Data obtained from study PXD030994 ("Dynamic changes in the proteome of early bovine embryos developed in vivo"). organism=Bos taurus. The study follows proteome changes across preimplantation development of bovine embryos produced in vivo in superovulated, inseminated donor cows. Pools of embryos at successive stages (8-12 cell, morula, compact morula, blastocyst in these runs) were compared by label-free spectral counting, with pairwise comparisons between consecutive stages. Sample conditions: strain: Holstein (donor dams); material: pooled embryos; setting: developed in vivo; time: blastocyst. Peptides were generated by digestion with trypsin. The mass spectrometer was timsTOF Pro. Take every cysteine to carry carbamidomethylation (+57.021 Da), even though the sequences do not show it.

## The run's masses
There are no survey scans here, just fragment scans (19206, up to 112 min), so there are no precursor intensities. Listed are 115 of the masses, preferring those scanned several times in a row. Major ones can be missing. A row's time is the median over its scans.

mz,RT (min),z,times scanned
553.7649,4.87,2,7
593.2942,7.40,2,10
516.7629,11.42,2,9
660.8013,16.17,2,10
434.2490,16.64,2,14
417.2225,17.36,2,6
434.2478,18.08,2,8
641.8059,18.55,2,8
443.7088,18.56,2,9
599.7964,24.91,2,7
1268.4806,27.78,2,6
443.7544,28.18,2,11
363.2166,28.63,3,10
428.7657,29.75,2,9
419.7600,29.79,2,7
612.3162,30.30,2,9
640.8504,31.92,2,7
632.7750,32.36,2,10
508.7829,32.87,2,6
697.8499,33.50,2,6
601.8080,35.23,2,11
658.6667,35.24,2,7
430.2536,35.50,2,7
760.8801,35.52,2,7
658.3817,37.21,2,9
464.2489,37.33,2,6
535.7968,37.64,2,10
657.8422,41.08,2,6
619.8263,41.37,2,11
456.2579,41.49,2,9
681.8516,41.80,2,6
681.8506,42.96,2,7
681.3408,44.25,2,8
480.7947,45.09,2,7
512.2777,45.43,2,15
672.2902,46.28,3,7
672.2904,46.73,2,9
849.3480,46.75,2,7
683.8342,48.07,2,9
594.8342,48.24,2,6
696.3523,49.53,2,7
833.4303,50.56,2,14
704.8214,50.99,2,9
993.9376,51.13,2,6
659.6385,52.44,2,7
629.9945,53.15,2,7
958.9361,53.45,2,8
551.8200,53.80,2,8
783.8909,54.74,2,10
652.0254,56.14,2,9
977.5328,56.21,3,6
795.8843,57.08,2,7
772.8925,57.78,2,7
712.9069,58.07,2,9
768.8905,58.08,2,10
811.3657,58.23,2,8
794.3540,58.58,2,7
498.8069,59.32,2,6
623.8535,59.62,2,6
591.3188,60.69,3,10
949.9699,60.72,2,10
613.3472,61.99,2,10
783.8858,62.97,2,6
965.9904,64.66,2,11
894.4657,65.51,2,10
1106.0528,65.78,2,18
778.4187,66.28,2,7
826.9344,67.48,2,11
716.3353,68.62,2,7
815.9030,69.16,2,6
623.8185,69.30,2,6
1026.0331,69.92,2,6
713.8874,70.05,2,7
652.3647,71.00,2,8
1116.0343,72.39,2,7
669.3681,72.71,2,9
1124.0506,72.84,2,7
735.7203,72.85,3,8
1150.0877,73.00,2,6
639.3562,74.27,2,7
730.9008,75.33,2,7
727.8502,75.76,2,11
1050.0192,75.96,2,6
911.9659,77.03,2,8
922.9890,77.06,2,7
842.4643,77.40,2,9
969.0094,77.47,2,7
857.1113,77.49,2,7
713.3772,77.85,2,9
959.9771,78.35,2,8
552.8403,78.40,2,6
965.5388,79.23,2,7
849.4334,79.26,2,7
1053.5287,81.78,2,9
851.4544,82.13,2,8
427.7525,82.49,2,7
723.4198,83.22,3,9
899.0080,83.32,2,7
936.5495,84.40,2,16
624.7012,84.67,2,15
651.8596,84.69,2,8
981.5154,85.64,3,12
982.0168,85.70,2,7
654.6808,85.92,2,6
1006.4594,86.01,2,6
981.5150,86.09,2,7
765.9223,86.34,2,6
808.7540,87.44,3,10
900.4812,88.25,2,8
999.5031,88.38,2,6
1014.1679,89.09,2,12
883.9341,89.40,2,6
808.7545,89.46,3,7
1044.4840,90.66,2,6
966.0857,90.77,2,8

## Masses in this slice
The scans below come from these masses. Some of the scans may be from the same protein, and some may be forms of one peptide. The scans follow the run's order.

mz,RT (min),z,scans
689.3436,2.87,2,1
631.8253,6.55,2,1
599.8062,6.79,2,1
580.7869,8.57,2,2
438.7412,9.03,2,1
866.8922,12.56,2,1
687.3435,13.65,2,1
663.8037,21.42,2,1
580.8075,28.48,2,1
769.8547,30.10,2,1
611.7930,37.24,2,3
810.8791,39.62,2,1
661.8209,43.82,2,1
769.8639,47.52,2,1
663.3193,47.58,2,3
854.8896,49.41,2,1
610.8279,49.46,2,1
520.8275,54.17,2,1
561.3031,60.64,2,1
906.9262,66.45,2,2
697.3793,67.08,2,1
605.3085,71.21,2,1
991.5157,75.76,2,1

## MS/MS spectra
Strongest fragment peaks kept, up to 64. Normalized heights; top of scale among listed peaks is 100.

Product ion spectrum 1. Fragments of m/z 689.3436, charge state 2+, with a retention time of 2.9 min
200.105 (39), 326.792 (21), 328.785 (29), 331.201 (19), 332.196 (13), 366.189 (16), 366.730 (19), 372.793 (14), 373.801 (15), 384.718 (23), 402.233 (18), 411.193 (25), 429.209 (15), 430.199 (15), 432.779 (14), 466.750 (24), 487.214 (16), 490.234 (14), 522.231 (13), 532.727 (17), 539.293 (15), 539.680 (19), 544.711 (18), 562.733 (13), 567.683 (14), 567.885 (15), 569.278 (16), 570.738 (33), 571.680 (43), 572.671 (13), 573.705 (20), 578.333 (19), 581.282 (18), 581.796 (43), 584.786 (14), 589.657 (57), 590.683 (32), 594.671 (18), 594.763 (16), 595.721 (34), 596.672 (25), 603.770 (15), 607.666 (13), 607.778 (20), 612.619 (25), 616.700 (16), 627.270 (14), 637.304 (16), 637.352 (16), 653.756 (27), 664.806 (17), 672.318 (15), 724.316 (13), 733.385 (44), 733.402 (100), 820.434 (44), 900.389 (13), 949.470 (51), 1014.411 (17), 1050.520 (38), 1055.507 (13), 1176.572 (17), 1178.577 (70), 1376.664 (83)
Leading candidate: AQQTESPPHASPK (very high)
Fragment matches: b2 = 200.105, y3 = 331.201, y4 = 402.233, b4-H2O = 411.193, b4 = 429.209, internal QQTE = 487.214, y5 = 539.293, y11-NH3²⁺ = 581.282, b12-NH3²⁺ = 607.778, b6-H2O = 627.270, b7-H2O = 724.316, y7 = 733.402, y8 = 820.434, y9 = 949.470, y10 = 1050.520, y11 = 1178.577

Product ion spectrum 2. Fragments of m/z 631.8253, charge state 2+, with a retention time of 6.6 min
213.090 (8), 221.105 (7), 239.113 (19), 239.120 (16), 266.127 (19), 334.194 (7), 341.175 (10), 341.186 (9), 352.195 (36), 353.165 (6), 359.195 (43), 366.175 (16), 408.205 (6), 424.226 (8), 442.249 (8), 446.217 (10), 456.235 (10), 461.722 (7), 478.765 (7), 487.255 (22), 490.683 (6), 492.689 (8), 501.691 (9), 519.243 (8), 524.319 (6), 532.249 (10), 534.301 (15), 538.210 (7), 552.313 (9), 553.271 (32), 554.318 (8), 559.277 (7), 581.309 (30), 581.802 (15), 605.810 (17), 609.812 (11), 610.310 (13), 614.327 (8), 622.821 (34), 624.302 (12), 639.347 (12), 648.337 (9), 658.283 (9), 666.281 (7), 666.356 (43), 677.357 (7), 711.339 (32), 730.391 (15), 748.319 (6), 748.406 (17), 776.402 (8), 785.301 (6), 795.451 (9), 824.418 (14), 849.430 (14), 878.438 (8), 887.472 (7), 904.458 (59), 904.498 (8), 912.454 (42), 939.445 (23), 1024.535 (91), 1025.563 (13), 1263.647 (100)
Leading candidate: THLSLSHQPDK (very high)
Fragment matches: b2-H2O = 221.105, b2 = 239.113, y3-H2O = 341.186, b3 = 352.195, y3 = 359.195, y8²⁺ = 456.235, y4 = 487.255, a5 = 524.319, b5-H2O = 534.301, b5 = 552.313, y10²⁺ = 581.309, p-H2O²⁺ = 622.821, y5 = 624.302, b6 = 639.347, y6 = 711.339, a7 = 748.406, b7 = 776.402, y7 = 824.418, b8 = 904.458, y9 = 1024.535

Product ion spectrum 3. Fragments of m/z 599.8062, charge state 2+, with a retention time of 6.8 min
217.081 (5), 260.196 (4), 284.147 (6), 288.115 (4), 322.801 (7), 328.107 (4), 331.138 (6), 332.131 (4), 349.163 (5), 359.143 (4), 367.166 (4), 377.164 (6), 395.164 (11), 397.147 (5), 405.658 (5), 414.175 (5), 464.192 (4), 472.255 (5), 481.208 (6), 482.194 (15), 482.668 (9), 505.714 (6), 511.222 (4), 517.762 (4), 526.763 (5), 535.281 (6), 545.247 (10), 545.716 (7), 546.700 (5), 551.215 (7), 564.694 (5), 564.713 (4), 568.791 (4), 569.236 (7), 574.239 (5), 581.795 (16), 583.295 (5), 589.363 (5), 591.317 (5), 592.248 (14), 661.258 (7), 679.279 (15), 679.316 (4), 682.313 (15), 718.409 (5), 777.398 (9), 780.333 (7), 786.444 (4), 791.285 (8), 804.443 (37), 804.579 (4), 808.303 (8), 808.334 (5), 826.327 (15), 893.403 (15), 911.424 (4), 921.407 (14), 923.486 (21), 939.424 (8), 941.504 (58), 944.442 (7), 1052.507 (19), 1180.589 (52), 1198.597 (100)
Leading candidate: EQHSQSELLK (very high)
Fragment matches: y2 = 260.196, a3 = 367.166, b3-H2O = 377.164, b3 = 395.164, b4-H2O = 464.192, b4 = 482.194, b9²⁺ = 526.763, y9²⁺ = 535.281, y5 = 589.363, b5-H2O = 592.248, b6-H2O = 679.279, y7-H2O = 786.444, y7 = 804.443, b7-H2O = 808.334, b7 = 826.327, a8 = 911.424, b8-H2O = 921.407, y8-H2O = 923.486, b8 = 939.424, y8 = 941.504, b9 = 1052.507, p = 1198.597

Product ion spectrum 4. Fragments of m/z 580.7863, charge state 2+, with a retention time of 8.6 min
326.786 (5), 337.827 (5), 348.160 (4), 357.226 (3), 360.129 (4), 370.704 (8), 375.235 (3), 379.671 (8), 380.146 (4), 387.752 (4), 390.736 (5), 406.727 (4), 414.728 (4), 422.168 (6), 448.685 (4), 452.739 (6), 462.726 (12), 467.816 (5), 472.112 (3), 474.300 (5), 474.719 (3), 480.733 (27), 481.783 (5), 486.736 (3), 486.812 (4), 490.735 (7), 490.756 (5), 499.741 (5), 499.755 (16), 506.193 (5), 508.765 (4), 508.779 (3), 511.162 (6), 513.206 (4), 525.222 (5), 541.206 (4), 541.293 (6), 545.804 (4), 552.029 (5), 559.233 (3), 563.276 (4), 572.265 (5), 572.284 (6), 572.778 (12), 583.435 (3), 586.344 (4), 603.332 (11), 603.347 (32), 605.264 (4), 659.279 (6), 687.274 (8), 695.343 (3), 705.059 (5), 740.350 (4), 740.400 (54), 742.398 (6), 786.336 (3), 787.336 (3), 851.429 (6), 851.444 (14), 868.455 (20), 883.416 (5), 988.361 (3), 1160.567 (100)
Leading candidate: YEQHEVLSR (very high)
Fragment matches: y3-H2O = 357.226, y6²⁺ = 370.704, y3 = 375.235, y4 = 474.300, y8-NH3²⁺ = 490.735, b4-NH3 = 541.206, p-NH3²⁺ = 572.265, y5 = 603.347, a5 = 659.279, b5 = 687.274, y6 = 740.400, b6 = 786.336, y7-NH3 = 851.444, y7 = 868.455, p = 1160.567

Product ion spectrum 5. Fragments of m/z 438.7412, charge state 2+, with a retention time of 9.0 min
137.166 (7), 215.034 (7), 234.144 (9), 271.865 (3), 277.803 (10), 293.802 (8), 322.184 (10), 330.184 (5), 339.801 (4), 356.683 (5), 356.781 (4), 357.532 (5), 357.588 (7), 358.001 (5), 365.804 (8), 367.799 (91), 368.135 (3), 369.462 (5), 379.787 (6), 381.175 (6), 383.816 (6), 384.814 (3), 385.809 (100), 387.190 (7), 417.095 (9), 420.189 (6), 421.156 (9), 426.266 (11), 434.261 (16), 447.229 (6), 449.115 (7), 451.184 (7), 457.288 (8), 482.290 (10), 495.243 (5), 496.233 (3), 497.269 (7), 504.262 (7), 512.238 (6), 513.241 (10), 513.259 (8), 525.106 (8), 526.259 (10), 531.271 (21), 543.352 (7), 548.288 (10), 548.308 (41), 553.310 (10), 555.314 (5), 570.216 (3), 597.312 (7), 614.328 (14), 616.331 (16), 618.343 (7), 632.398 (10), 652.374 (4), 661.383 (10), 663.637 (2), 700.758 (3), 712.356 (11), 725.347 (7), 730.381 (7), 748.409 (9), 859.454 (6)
Leading candidate: QSLNSLSK (very high)
Fragment matches: y2 = 234.144, y4 = 434.261, b5-H2O = 512.238, y5-NH3 = 531.271, y5 = 548.308, y6 = 661.383, b7-H2O = 712.356, b7 = 730.381, y7 = 748.409

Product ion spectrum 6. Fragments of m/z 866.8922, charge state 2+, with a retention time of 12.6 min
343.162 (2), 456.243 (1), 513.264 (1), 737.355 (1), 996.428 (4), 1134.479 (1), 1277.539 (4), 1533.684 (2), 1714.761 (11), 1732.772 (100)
Leading candidate: EAAALGSHGSCSTEVEK (high)
Fragment matches: b4 = 343.162, b5 = 456.243, b6 = 513.264, b8 = 737.355, y9 = 996.428, y12 = 1277.539, p = 1732.772

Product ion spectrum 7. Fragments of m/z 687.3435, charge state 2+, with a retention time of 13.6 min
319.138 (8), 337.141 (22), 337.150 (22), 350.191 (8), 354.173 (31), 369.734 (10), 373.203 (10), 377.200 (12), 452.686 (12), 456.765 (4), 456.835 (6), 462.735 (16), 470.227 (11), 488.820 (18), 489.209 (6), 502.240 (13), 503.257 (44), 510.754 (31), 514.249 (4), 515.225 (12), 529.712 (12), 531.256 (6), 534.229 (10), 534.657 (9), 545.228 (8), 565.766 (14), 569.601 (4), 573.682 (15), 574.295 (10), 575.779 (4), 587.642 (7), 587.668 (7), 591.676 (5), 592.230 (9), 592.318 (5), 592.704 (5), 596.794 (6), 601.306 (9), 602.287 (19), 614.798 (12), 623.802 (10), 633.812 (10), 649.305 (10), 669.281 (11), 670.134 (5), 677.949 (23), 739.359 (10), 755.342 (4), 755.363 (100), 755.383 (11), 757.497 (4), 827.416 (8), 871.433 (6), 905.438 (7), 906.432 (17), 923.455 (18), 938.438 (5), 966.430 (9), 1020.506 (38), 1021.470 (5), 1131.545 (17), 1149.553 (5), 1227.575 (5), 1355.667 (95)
Leading candidate: QPQPPAPGNNPEK (very high)
Fragment matches: b3-NH3 = 337.150, b3 = 354.173, y3 = 373.203, y4-NH3 = 470.227, y10-NH3²⁺ = 502.240, y10²⁺ = 510.754, b5-NH3 = 531.256, y5 = 601.306, b6-NH3 = 602.287, y12-NH3²⁺ = 614.798, y7 = 755.363, b8-H2O = 755.383, y9-H2O = 905.438, y9-NH3 = 906.432, y9 = 923.455, y10 = 1020.506, y11-NH3 = 1131.545, b12 = 1227.575

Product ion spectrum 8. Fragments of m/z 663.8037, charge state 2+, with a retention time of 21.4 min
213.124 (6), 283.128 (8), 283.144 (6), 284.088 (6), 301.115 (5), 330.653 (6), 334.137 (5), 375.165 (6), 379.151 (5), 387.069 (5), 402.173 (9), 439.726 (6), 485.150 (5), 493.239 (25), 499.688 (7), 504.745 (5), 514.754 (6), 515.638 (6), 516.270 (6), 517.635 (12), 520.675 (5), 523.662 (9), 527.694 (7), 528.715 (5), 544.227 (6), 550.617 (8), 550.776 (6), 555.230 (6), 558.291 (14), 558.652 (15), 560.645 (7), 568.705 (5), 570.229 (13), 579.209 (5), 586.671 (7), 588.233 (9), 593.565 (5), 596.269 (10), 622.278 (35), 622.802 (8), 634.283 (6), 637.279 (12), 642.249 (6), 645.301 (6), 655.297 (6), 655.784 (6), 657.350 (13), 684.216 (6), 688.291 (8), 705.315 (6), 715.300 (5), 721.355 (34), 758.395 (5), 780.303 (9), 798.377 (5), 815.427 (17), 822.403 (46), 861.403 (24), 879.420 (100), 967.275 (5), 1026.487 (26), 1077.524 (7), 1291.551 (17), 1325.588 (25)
Leading candidate: EGNFGTVEGAM[Oxidation]AK (very high)
Fragment matches: b3-NH3 = 284.088, b3 = 301.115, y5 = 493.239, y10-H2O²⁺ = 504.745, b6-H2O = 588.233, y6 = 622.278, p-NH3²⁺ = 655.297, y7-CH4SO = 657.350, b7-NH3 = 688.291, b7 = 705.315, y7 = 721.355, y8-CH4SO = 758.395, y9-CH4SO = 815.427, y8 = 822.403, y9-H2O = 861.403, y9 = 879.420, y10 = 1026.487

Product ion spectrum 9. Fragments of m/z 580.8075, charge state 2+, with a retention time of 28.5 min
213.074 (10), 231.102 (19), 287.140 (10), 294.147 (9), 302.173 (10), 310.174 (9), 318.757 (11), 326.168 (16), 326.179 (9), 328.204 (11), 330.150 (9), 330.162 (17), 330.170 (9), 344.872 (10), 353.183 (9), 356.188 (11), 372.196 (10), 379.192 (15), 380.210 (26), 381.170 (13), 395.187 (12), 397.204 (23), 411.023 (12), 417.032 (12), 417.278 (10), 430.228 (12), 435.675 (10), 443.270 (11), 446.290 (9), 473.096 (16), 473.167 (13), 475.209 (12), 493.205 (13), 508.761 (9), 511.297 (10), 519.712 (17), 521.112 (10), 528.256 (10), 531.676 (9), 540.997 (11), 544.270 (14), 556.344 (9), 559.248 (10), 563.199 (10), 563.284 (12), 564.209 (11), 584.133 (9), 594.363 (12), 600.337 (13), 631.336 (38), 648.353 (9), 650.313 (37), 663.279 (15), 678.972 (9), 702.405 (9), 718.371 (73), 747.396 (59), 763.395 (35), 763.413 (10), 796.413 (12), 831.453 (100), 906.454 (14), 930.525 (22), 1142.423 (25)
Leading candidate: TEVISLQNEK (high)
Fragment matches: b2 = 231.102, a3 = 302.173, b3 = 330.170, y5 = 631.336, y6 = 718.371, y7 = 831.453, y8 = 930.525

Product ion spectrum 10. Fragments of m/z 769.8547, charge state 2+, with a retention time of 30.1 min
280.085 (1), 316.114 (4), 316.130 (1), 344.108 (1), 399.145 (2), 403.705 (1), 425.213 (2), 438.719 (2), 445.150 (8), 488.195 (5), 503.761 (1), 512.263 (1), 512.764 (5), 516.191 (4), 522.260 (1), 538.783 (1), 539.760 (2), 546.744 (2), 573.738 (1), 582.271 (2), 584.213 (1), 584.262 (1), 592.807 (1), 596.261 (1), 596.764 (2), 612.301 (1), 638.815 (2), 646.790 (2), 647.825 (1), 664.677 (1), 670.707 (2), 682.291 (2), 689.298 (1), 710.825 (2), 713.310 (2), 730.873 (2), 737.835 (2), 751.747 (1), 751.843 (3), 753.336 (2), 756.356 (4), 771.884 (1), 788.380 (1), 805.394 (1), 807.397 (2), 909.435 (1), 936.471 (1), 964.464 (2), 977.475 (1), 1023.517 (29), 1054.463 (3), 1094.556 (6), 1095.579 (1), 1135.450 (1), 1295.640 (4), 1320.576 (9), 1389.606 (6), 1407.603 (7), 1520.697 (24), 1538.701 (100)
Leading candidate: EDAEAPGLRDHESL (very high)
Fragment matches: b3 = 316.114, b4 = 445.150, a5 = 488.195, y9²⁺ = 512.263, b5 = 516.191, y10-H2O²⁺ = 538.783, b11²⁺ = 596.261, y11²⁺ = 612.301, y12-H2O²⁺ = 638.815, y12²⁺ = 647.825, y6 = 756.356, y8-NH3 = 909.435, y9 = 1023.517, b10 = 1054.463, y10 = 1094.556, b12 = 1320.576, b13-H2O = 1389.606, b13 = 1407.603, p = 1538.701

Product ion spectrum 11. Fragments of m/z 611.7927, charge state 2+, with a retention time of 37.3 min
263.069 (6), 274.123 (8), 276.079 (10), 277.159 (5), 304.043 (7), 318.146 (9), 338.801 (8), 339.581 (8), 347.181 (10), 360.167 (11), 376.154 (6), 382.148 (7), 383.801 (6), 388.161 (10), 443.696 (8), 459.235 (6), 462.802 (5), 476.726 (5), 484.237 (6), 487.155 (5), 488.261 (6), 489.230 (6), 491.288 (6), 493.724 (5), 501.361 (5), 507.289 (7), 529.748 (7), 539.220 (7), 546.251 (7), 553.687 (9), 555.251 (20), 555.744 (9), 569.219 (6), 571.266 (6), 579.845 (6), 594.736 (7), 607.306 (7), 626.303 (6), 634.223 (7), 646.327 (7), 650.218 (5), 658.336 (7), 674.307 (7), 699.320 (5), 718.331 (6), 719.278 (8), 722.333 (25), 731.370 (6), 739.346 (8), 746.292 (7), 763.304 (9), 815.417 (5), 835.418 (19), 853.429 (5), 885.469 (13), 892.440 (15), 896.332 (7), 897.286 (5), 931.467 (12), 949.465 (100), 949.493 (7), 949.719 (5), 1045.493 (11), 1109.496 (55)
Leading candidate: ICGGLDM[Oxidation]LAEK (very high)
Fragment matches: internal DM[Oxidation] = 263.069, b2 = 274.123, a4 = 360.167, internal LDM[Oxidation] = 376.154, b4 = 388.161, y10-H2O²⁺ = 546.251, y10²⁺ = 555.251, y5 = 607.306, y6-CH4SO = 658.336, y6 = 722.333, b7 = 763.304, y7 = 835.418, y8 = 892.440, y9-H2O = 931.467, y9 = 949.465, y10-CH4SO = 1045.493, y10 = 1109.496

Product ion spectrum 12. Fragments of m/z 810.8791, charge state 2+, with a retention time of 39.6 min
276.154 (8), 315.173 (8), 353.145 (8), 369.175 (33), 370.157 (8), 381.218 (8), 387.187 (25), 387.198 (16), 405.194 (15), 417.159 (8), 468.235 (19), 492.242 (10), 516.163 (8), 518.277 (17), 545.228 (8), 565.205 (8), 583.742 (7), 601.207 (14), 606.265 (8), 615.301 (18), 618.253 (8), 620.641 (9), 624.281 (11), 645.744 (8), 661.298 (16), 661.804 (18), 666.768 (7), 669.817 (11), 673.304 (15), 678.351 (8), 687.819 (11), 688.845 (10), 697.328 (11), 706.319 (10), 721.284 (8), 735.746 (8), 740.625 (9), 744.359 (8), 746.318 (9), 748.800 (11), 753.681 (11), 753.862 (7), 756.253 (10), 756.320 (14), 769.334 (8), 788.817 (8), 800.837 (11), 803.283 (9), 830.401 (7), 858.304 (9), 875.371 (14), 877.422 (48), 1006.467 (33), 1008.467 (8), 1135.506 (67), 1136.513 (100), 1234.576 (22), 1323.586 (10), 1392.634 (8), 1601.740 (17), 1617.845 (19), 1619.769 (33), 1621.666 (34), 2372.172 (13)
Leading candidate: DIASVEESNGTLEEK (very high)
Fragment matches: y2 = 276.154, b4-H2O = 369.175, b4 = 387.187, y3 = 405.194, y4 = 518.277, b6 = 615.301, y12²⁺ = 661.298, y12²⁺ 13C = 661.804, y13-H2O²⁺ = 687.819, y14-H2O²⁺ = 744.359, y8 = 877.422, y9 = 1006.467, y10 = 1135.506, y11 = 1234.576, y13 = 1392.634

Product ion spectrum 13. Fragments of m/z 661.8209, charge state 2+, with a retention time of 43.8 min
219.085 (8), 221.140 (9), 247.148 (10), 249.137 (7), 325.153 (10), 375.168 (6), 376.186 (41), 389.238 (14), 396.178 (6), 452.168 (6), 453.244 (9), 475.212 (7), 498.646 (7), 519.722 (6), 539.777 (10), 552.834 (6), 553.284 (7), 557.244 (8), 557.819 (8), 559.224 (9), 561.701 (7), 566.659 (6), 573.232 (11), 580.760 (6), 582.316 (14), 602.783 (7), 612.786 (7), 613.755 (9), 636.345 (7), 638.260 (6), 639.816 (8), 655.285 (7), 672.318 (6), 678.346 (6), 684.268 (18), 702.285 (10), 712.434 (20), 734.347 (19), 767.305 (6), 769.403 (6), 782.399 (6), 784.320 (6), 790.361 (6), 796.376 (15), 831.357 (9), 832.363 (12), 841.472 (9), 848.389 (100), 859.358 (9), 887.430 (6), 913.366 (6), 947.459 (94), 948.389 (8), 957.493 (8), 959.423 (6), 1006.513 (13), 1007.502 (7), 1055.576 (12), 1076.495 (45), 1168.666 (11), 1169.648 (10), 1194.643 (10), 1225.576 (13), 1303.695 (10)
Leading candidate: VFEVNACNLEK (very high)
Fragment matches: b3 = 376.186, y3 = 389.238, y6 = 734.347, y7-NH3 = 831.357, y7 = 848.389, y8 = 947.459, y9 = 1076.495

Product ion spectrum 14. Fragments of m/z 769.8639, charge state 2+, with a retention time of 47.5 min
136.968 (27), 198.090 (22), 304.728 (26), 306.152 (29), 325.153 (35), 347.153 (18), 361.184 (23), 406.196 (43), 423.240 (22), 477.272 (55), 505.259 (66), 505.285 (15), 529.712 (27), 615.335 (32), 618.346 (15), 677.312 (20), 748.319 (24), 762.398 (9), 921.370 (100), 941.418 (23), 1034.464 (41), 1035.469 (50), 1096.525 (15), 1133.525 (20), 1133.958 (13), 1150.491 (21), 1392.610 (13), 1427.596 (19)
Leading candidate: YELVLDEQAEDSK (high)
Fragment matches: b3 = 406.196, a4 = 477.272, b4 = 505.259, b5 = 618.346, y6 = 677.312, y8 = 921.370, y9 = 1034.464, y9 13C = 1035.469, y10 = 1133.525, b12 = 1392.610

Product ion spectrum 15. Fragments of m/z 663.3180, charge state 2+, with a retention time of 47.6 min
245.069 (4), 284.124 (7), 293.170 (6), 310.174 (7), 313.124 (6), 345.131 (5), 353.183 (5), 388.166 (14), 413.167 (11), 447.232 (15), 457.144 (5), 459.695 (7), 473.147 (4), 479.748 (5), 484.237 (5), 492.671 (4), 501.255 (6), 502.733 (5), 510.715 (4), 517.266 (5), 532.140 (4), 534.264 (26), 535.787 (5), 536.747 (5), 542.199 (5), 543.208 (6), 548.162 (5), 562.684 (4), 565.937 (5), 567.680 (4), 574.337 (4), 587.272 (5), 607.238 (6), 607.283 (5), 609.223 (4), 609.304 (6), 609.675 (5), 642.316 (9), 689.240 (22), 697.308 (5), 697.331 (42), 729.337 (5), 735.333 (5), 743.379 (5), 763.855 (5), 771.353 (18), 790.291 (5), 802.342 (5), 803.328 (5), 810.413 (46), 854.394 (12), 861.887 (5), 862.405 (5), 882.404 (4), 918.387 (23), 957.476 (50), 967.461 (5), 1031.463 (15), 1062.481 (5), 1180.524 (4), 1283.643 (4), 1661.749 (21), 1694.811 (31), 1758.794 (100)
Leading candidate: unassigned

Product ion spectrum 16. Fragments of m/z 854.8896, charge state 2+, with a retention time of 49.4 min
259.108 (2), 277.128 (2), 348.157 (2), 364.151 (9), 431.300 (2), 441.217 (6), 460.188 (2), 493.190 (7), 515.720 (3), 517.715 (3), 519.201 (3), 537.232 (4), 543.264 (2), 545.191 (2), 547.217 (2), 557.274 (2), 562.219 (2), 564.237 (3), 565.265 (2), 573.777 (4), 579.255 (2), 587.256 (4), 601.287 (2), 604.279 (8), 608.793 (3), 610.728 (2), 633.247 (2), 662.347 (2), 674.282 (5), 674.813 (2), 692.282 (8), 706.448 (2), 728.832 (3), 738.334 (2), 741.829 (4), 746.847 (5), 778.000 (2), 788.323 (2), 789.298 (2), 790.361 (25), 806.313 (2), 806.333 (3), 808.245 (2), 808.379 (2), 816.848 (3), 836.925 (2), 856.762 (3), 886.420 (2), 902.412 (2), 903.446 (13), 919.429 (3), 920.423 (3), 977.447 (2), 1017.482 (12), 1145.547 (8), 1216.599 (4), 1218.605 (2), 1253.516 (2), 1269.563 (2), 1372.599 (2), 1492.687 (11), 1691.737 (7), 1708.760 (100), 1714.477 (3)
Leading candidate: SEFEAQNIWYEHR (very high)
Fragment matches: b3 = 364.151, y3 = 441.217, b4 = 493.190, b5 = 564.237, y4-NH3 = 587.256, y4 = 604.279, y9²⁺ = 608.793, b6-H2O = 674.282, b6 = 692.282, y11-NH3²⁺ = 738.334, y11²⁺ = 746.847, b7-H2O = 788.323, b7-NH3 = 789.298, y5 = 790.361, b7 = 806.333, y6-NH3 = 886.420, y6 = 903.446, b8 = 919.429, y7 = 1017.482, y8 = 1145.547, y9 = 1216.599, y11 = 1492.687, p = 1708.760

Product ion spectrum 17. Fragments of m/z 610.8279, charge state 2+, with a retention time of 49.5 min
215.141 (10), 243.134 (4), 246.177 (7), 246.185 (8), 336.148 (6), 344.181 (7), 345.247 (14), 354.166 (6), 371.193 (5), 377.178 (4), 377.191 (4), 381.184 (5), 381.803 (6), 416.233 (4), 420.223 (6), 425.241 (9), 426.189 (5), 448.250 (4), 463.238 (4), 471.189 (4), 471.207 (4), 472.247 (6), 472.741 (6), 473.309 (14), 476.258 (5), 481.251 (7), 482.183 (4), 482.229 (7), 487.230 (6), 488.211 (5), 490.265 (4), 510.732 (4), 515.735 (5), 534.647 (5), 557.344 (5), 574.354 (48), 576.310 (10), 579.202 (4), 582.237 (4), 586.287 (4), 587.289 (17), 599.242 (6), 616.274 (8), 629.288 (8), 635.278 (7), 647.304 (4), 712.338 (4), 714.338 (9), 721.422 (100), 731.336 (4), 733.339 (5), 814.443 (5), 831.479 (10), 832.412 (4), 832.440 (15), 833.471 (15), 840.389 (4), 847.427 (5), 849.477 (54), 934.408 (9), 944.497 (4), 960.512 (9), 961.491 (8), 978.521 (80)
Leading candidate: ELEQFTQVVK (very high)
Fragment matches: a2 = 215.141, b2 = 243.134, y2 = 246.185, a3 = 344.181, y3 = 345.247, b3-H2O = 354.166, internal LEQ = 371.193, internal QFT = 377.178, y7-H2O²⁺ = 416.233, y7²⁺ = 425.241, y4 = 473.309, y8-NH3²⁺ = 481.251, b4-H2O = 482.229, y5 = 574.354, b5-H2O = 629.288, b5 = 647.304, y6 = 721.422, b6-NH3 = 731.336, y7-H2O = 831.479, y7-NH3 = 832.440, y7 = 849.477, y8-H2O = 960.512, y8-NH3 = 961.491, y8 = 978.521

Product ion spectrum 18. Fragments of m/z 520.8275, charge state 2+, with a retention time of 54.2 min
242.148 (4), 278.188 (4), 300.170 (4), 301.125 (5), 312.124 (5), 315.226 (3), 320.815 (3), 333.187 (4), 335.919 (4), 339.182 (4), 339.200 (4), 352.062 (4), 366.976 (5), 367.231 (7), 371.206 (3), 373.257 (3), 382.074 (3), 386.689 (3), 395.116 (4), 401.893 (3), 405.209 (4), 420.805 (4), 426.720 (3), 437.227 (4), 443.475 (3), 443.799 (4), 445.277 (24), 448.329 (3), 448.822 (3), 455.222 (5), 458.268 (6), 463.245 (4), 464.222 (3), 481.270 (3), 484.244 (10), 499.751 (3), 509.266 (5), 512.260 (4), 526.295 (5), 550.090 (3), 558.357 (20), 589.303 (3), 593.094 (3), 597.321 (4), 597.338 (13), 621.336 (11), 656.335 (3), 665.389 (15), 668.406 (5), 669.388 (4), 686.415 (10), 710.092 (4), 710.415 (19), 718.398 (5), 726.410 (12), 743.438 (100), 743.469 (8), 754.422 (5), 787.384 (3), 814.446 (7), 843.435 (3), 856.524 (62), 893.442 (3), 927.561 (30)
Leading candidate: LALGQINIAK (very high)
Fragment matches: internal QI = 242.148, y4 = 445.277, y5 = 558.357, y6-NH3 = 669.388, y6 = 686.415, b7 = 710.415, y7-NH3 = 726.410, y7 = 743.438, y8 = 856.524, y9 = 927.561

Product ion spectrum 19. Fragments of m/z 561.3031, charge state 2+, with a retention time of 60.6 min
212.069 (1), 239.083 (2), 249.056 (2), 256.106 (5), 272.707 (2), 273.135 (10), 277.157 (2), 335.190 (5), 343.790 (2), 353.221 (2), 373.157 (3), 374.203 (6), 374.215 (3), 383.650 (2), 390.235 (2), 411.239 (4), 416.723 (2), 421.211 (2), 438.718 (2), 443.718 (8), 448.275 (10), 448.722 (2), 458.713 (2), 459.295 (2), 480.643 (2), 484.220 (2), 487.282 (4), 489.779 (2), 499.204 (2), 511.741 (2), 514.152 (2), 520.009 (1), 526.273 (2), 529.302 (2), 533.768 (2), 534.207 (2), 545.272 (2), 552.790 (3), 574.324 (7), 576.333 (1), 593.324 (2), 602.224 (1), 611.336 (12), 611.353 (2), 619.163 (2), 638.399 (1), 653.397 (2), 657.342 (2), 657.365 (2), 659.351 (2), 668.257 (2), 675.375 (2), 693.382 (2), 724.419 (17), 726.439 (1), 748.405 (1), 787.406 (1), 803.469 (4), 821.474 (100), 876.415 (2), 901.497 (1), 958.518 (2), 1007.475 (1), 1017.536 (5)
Leading candidate: NWPLYLSTK (very high)
Fragment matches: a2 = 273.135, y3 = 335.190, internal PLY = 374.203, internal LYL = 390.235, y7²⁺ = 411.239, y4 = 448.275, p-NH3²⁺ = 552.790, internal PLYLS = 574.324, y5-H2O = 593.324, y5 = 611.336, y6 = 724.419, b6 = 787.406, y7-H2O = 803.469, y7 = 821.474

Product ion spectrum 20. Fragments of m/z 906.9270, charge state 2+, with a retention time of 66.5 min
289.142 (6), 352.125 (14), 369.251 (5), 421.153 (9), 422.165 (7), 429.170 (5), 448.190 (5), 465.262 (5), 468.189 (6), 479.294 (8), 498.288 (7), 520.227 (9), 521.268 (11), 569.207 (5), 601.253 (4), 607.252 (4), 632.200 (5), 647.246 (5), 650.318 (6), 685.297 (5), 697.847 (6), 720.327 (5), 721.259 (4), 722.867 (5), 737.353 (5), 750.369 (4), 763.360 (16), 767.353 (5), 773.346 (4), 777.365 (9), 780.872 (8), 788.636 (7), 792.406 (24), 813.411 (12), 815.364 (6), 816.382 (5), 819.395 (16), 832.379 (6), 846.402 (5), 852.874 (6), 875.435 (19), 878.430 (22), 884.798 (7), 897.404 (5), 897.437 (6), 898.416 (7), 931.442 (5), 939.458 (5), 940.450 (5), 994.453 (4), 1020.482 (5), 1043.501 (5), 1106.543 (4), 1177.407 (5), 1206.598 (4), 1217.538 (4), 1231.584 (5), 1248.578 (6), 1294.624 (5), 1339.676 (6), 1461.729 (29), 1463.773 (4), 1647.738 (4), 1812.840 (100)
Leading candidate: M[Oxidation]GFPASIVDSAAENM[Oxidation]IK (very high)
Fragment matches: b5 = 520.227, y4 = 521.268, b6 = 607.252, y5 = 650.318, b7 = 720.327, y14-NH3²⁺ = 722.867, y7 = 792.406, b8 = 819.395, p-NH3²⁺ = 898.416, y9 = 994.453, y11 = 1206.598, y14 = 1461.729, p = 1812.840

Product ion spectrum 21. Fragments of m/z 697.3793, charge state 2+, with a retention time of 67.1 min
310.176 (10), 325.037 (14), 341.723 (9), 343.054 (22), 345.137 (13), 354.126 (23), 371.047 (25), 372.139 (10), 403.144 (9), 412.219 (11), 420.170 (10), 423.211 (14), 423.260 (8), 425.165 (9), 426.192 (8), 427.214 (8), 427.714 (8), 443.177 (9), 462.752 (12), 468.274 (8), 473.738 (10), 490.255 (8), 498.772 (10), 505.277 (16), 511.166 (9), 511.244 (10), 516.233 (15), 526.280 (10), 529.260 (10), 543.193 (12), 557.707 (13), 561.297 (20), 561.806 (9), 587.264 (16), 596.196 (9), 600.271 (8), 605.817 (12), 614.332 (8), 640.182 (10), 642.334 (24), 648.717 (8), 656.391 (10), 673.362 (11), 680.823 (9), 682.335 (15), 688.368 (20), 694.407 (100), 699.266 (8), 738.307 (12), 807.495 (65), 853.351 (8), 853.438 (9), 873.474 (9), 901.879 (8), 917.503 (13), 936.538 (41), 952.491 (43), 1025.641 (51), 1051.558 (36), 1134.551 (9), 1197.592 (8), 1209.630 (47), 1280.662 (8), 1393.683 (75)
Leading candidate: LASADEIGTLIYK (very high)
Fragment matches: y2 = 310.176, internal ASAD = 345.137, internal SADE = 403.144, y3 = 423.260, y9²⁺ = 526.280, y10²⁺ = 561.806, b6 = 587.264, b7-H2O = 682.335, p-H2O²⁺ = 688.368, y6 = 694.407, y7 = 807.495, y8 = 936.538, y9 = 1051.558, y11 = 1209.630, y12 = 1280.662

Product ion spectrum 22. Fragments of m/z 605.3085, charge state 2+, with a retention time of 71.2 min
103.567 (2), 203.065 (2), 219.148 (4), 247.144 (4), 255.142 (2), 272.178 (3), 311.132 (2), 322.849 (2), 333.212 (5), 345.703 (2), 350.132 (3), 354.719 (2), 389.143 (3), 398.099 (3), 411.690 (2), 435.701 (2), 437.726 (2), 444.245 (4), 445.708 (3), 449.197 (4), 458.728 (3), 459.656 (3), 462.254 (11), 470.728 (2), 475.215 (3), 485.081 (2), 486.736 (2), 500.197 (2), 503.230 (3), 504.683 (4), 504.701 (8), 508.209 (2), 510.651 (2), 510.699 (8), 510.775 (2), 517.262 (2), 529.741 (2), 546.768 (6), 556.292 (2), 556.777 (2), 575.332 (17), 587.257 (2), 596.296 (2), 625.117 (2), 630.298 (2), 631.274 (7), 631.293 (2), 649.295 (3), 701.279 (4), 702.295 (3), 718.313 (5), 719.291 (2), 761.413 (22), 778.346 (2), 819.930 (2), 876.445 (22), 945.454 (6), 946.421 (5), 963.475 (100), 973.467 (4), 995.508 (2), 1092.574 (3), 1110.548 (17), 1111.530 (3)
Leading candidate: VFSDWLESVK (very high)
Fragment matches: internal SD = 203.065, a2 = 219.148, b2 = 247.144, y3 = 333.212, internal FSD = 350.132, internal SDW = 389.143, y4-H2O = 444.245, b4 = 449.197, y4 = 462.254, y9-H2O²⁺ = 546.768, y5 = 575.332, p-H2O²⁺ = 596.296, y6 = 761.413, y7 = 876.445, y8-H2O = 945.454, b8-H2O = 946.421, y8 = 963.475, y9 = 1110.548

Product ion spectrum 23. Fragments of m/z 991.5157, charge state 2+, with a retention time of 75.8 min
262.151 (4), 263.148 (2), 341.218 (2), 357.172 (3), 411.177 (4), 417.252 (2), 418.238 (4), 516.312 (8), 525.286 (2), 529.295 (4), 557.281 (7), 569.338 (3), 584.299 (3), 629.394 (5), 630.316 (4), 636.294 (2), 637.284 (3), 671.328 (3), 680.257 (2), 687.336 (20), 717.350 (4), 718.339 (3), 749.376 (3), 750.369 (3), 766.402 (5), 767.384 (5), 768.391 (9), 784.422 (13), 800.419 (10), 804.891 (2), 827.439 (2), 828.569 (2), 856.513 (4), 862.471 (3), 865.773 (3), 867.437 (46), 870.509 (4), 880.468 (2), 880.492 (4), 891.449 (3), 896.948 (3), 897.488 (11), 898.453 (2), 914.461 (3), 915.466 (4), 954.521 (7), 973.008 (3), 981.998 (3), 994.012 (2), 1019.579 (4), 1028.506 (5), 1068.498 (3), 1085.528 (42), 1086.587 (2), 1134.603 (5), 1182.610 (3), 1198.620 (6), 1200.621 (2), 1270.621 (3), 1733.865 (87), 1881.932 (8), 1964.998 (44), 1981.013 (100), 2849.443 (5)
Leading candidate: SLENLNLLGNNLGPDGVSR (very high)
Fragment matches: y2 = 262.151, internal LNL = 341.218, internal LEN = 357.172, y4 = 418.238, a5 = 529.295, b5 = 557.281, y6 = 630.316, b6 = 671.328, y7 = 687.336, b7-H2O = 766.402, b7-NH3 = 767.384, b7 = 784.422, y8 = 800.419, b8-NH3 = 880.468, y17²⁺ = 891.449, b8 = 897.488, y9 = 914.461, b9 = 954.521, y10 = 1028.506, y11-NH3 = 1068.498, y11 = 1085.528, b11 = 1182.610, y12 = 1198.620

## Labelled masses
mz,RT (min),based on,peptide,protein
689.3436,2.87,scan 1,AQQTESPPHASPK,ASL
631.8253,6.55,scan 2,THLSLSHQPDK,MTHFD1L
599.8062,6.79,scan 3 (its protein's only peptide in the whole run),EQHSQSELLK,TTC1 (rests on one peptide)
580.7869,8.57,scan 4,YEQHEVLSR,DBNL
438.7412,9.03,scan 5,QSLNSLSK,LANCL1
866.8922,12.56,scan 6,EAAALGSHGSCSTEVEK,ATP6V1G1
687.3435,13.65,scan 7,QPQPPAPGNNPEK,AURKA
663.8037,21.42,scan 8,EGNFGTVEGAM[Oxidation]AK,PTGES2
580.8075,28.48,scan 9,TEVISLQNEK,RAD50
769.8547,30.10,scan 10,EDAEAPGLRDHESL,HDGF
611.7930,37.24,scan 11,ICGGLDM[Oxidation]LAEK,ANP32B
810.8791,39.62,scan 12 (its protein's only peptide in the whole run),DIASVEESNGTLEEK,TRMT6 (rests on one peptide)
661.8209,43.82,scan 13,VFEVNACNLEK,LARS1
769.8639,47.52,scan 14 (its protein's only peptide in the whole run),YELVLDEQAEDSK,PPIL4 (rests on one peptide)
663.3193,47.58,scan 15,unknown,-
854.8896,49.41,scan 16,SEFEAQNIWYEHR,IDH1
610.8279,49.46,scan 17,ELEQFTQVVK,NDUFB10
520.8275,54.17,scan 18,LALGQINIAK,GTPBP4
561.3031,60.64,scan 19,NWPLYLSTK,IDH1
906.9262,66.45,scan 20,M[Oxidation]GFPASIVDSAAENM[Oxidation]IK,SUCLA2
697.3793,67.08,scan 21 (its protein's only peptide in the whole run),LASADEIGTLIYK,BPTF (rests on one peptide)
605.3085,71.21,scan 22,VFSDWLESVK,C6
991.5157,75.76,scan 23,SLENLNLLGNNLGPDGVSR,NLRP13

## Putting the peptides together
- Scans 16 and 19: 2 peptides of Isocitrate dehydrogenase [NADP] cytoplasmic (IDH1, Q9XSG3). These scans cover residues 204-212 and 237-249 of its 414 residues.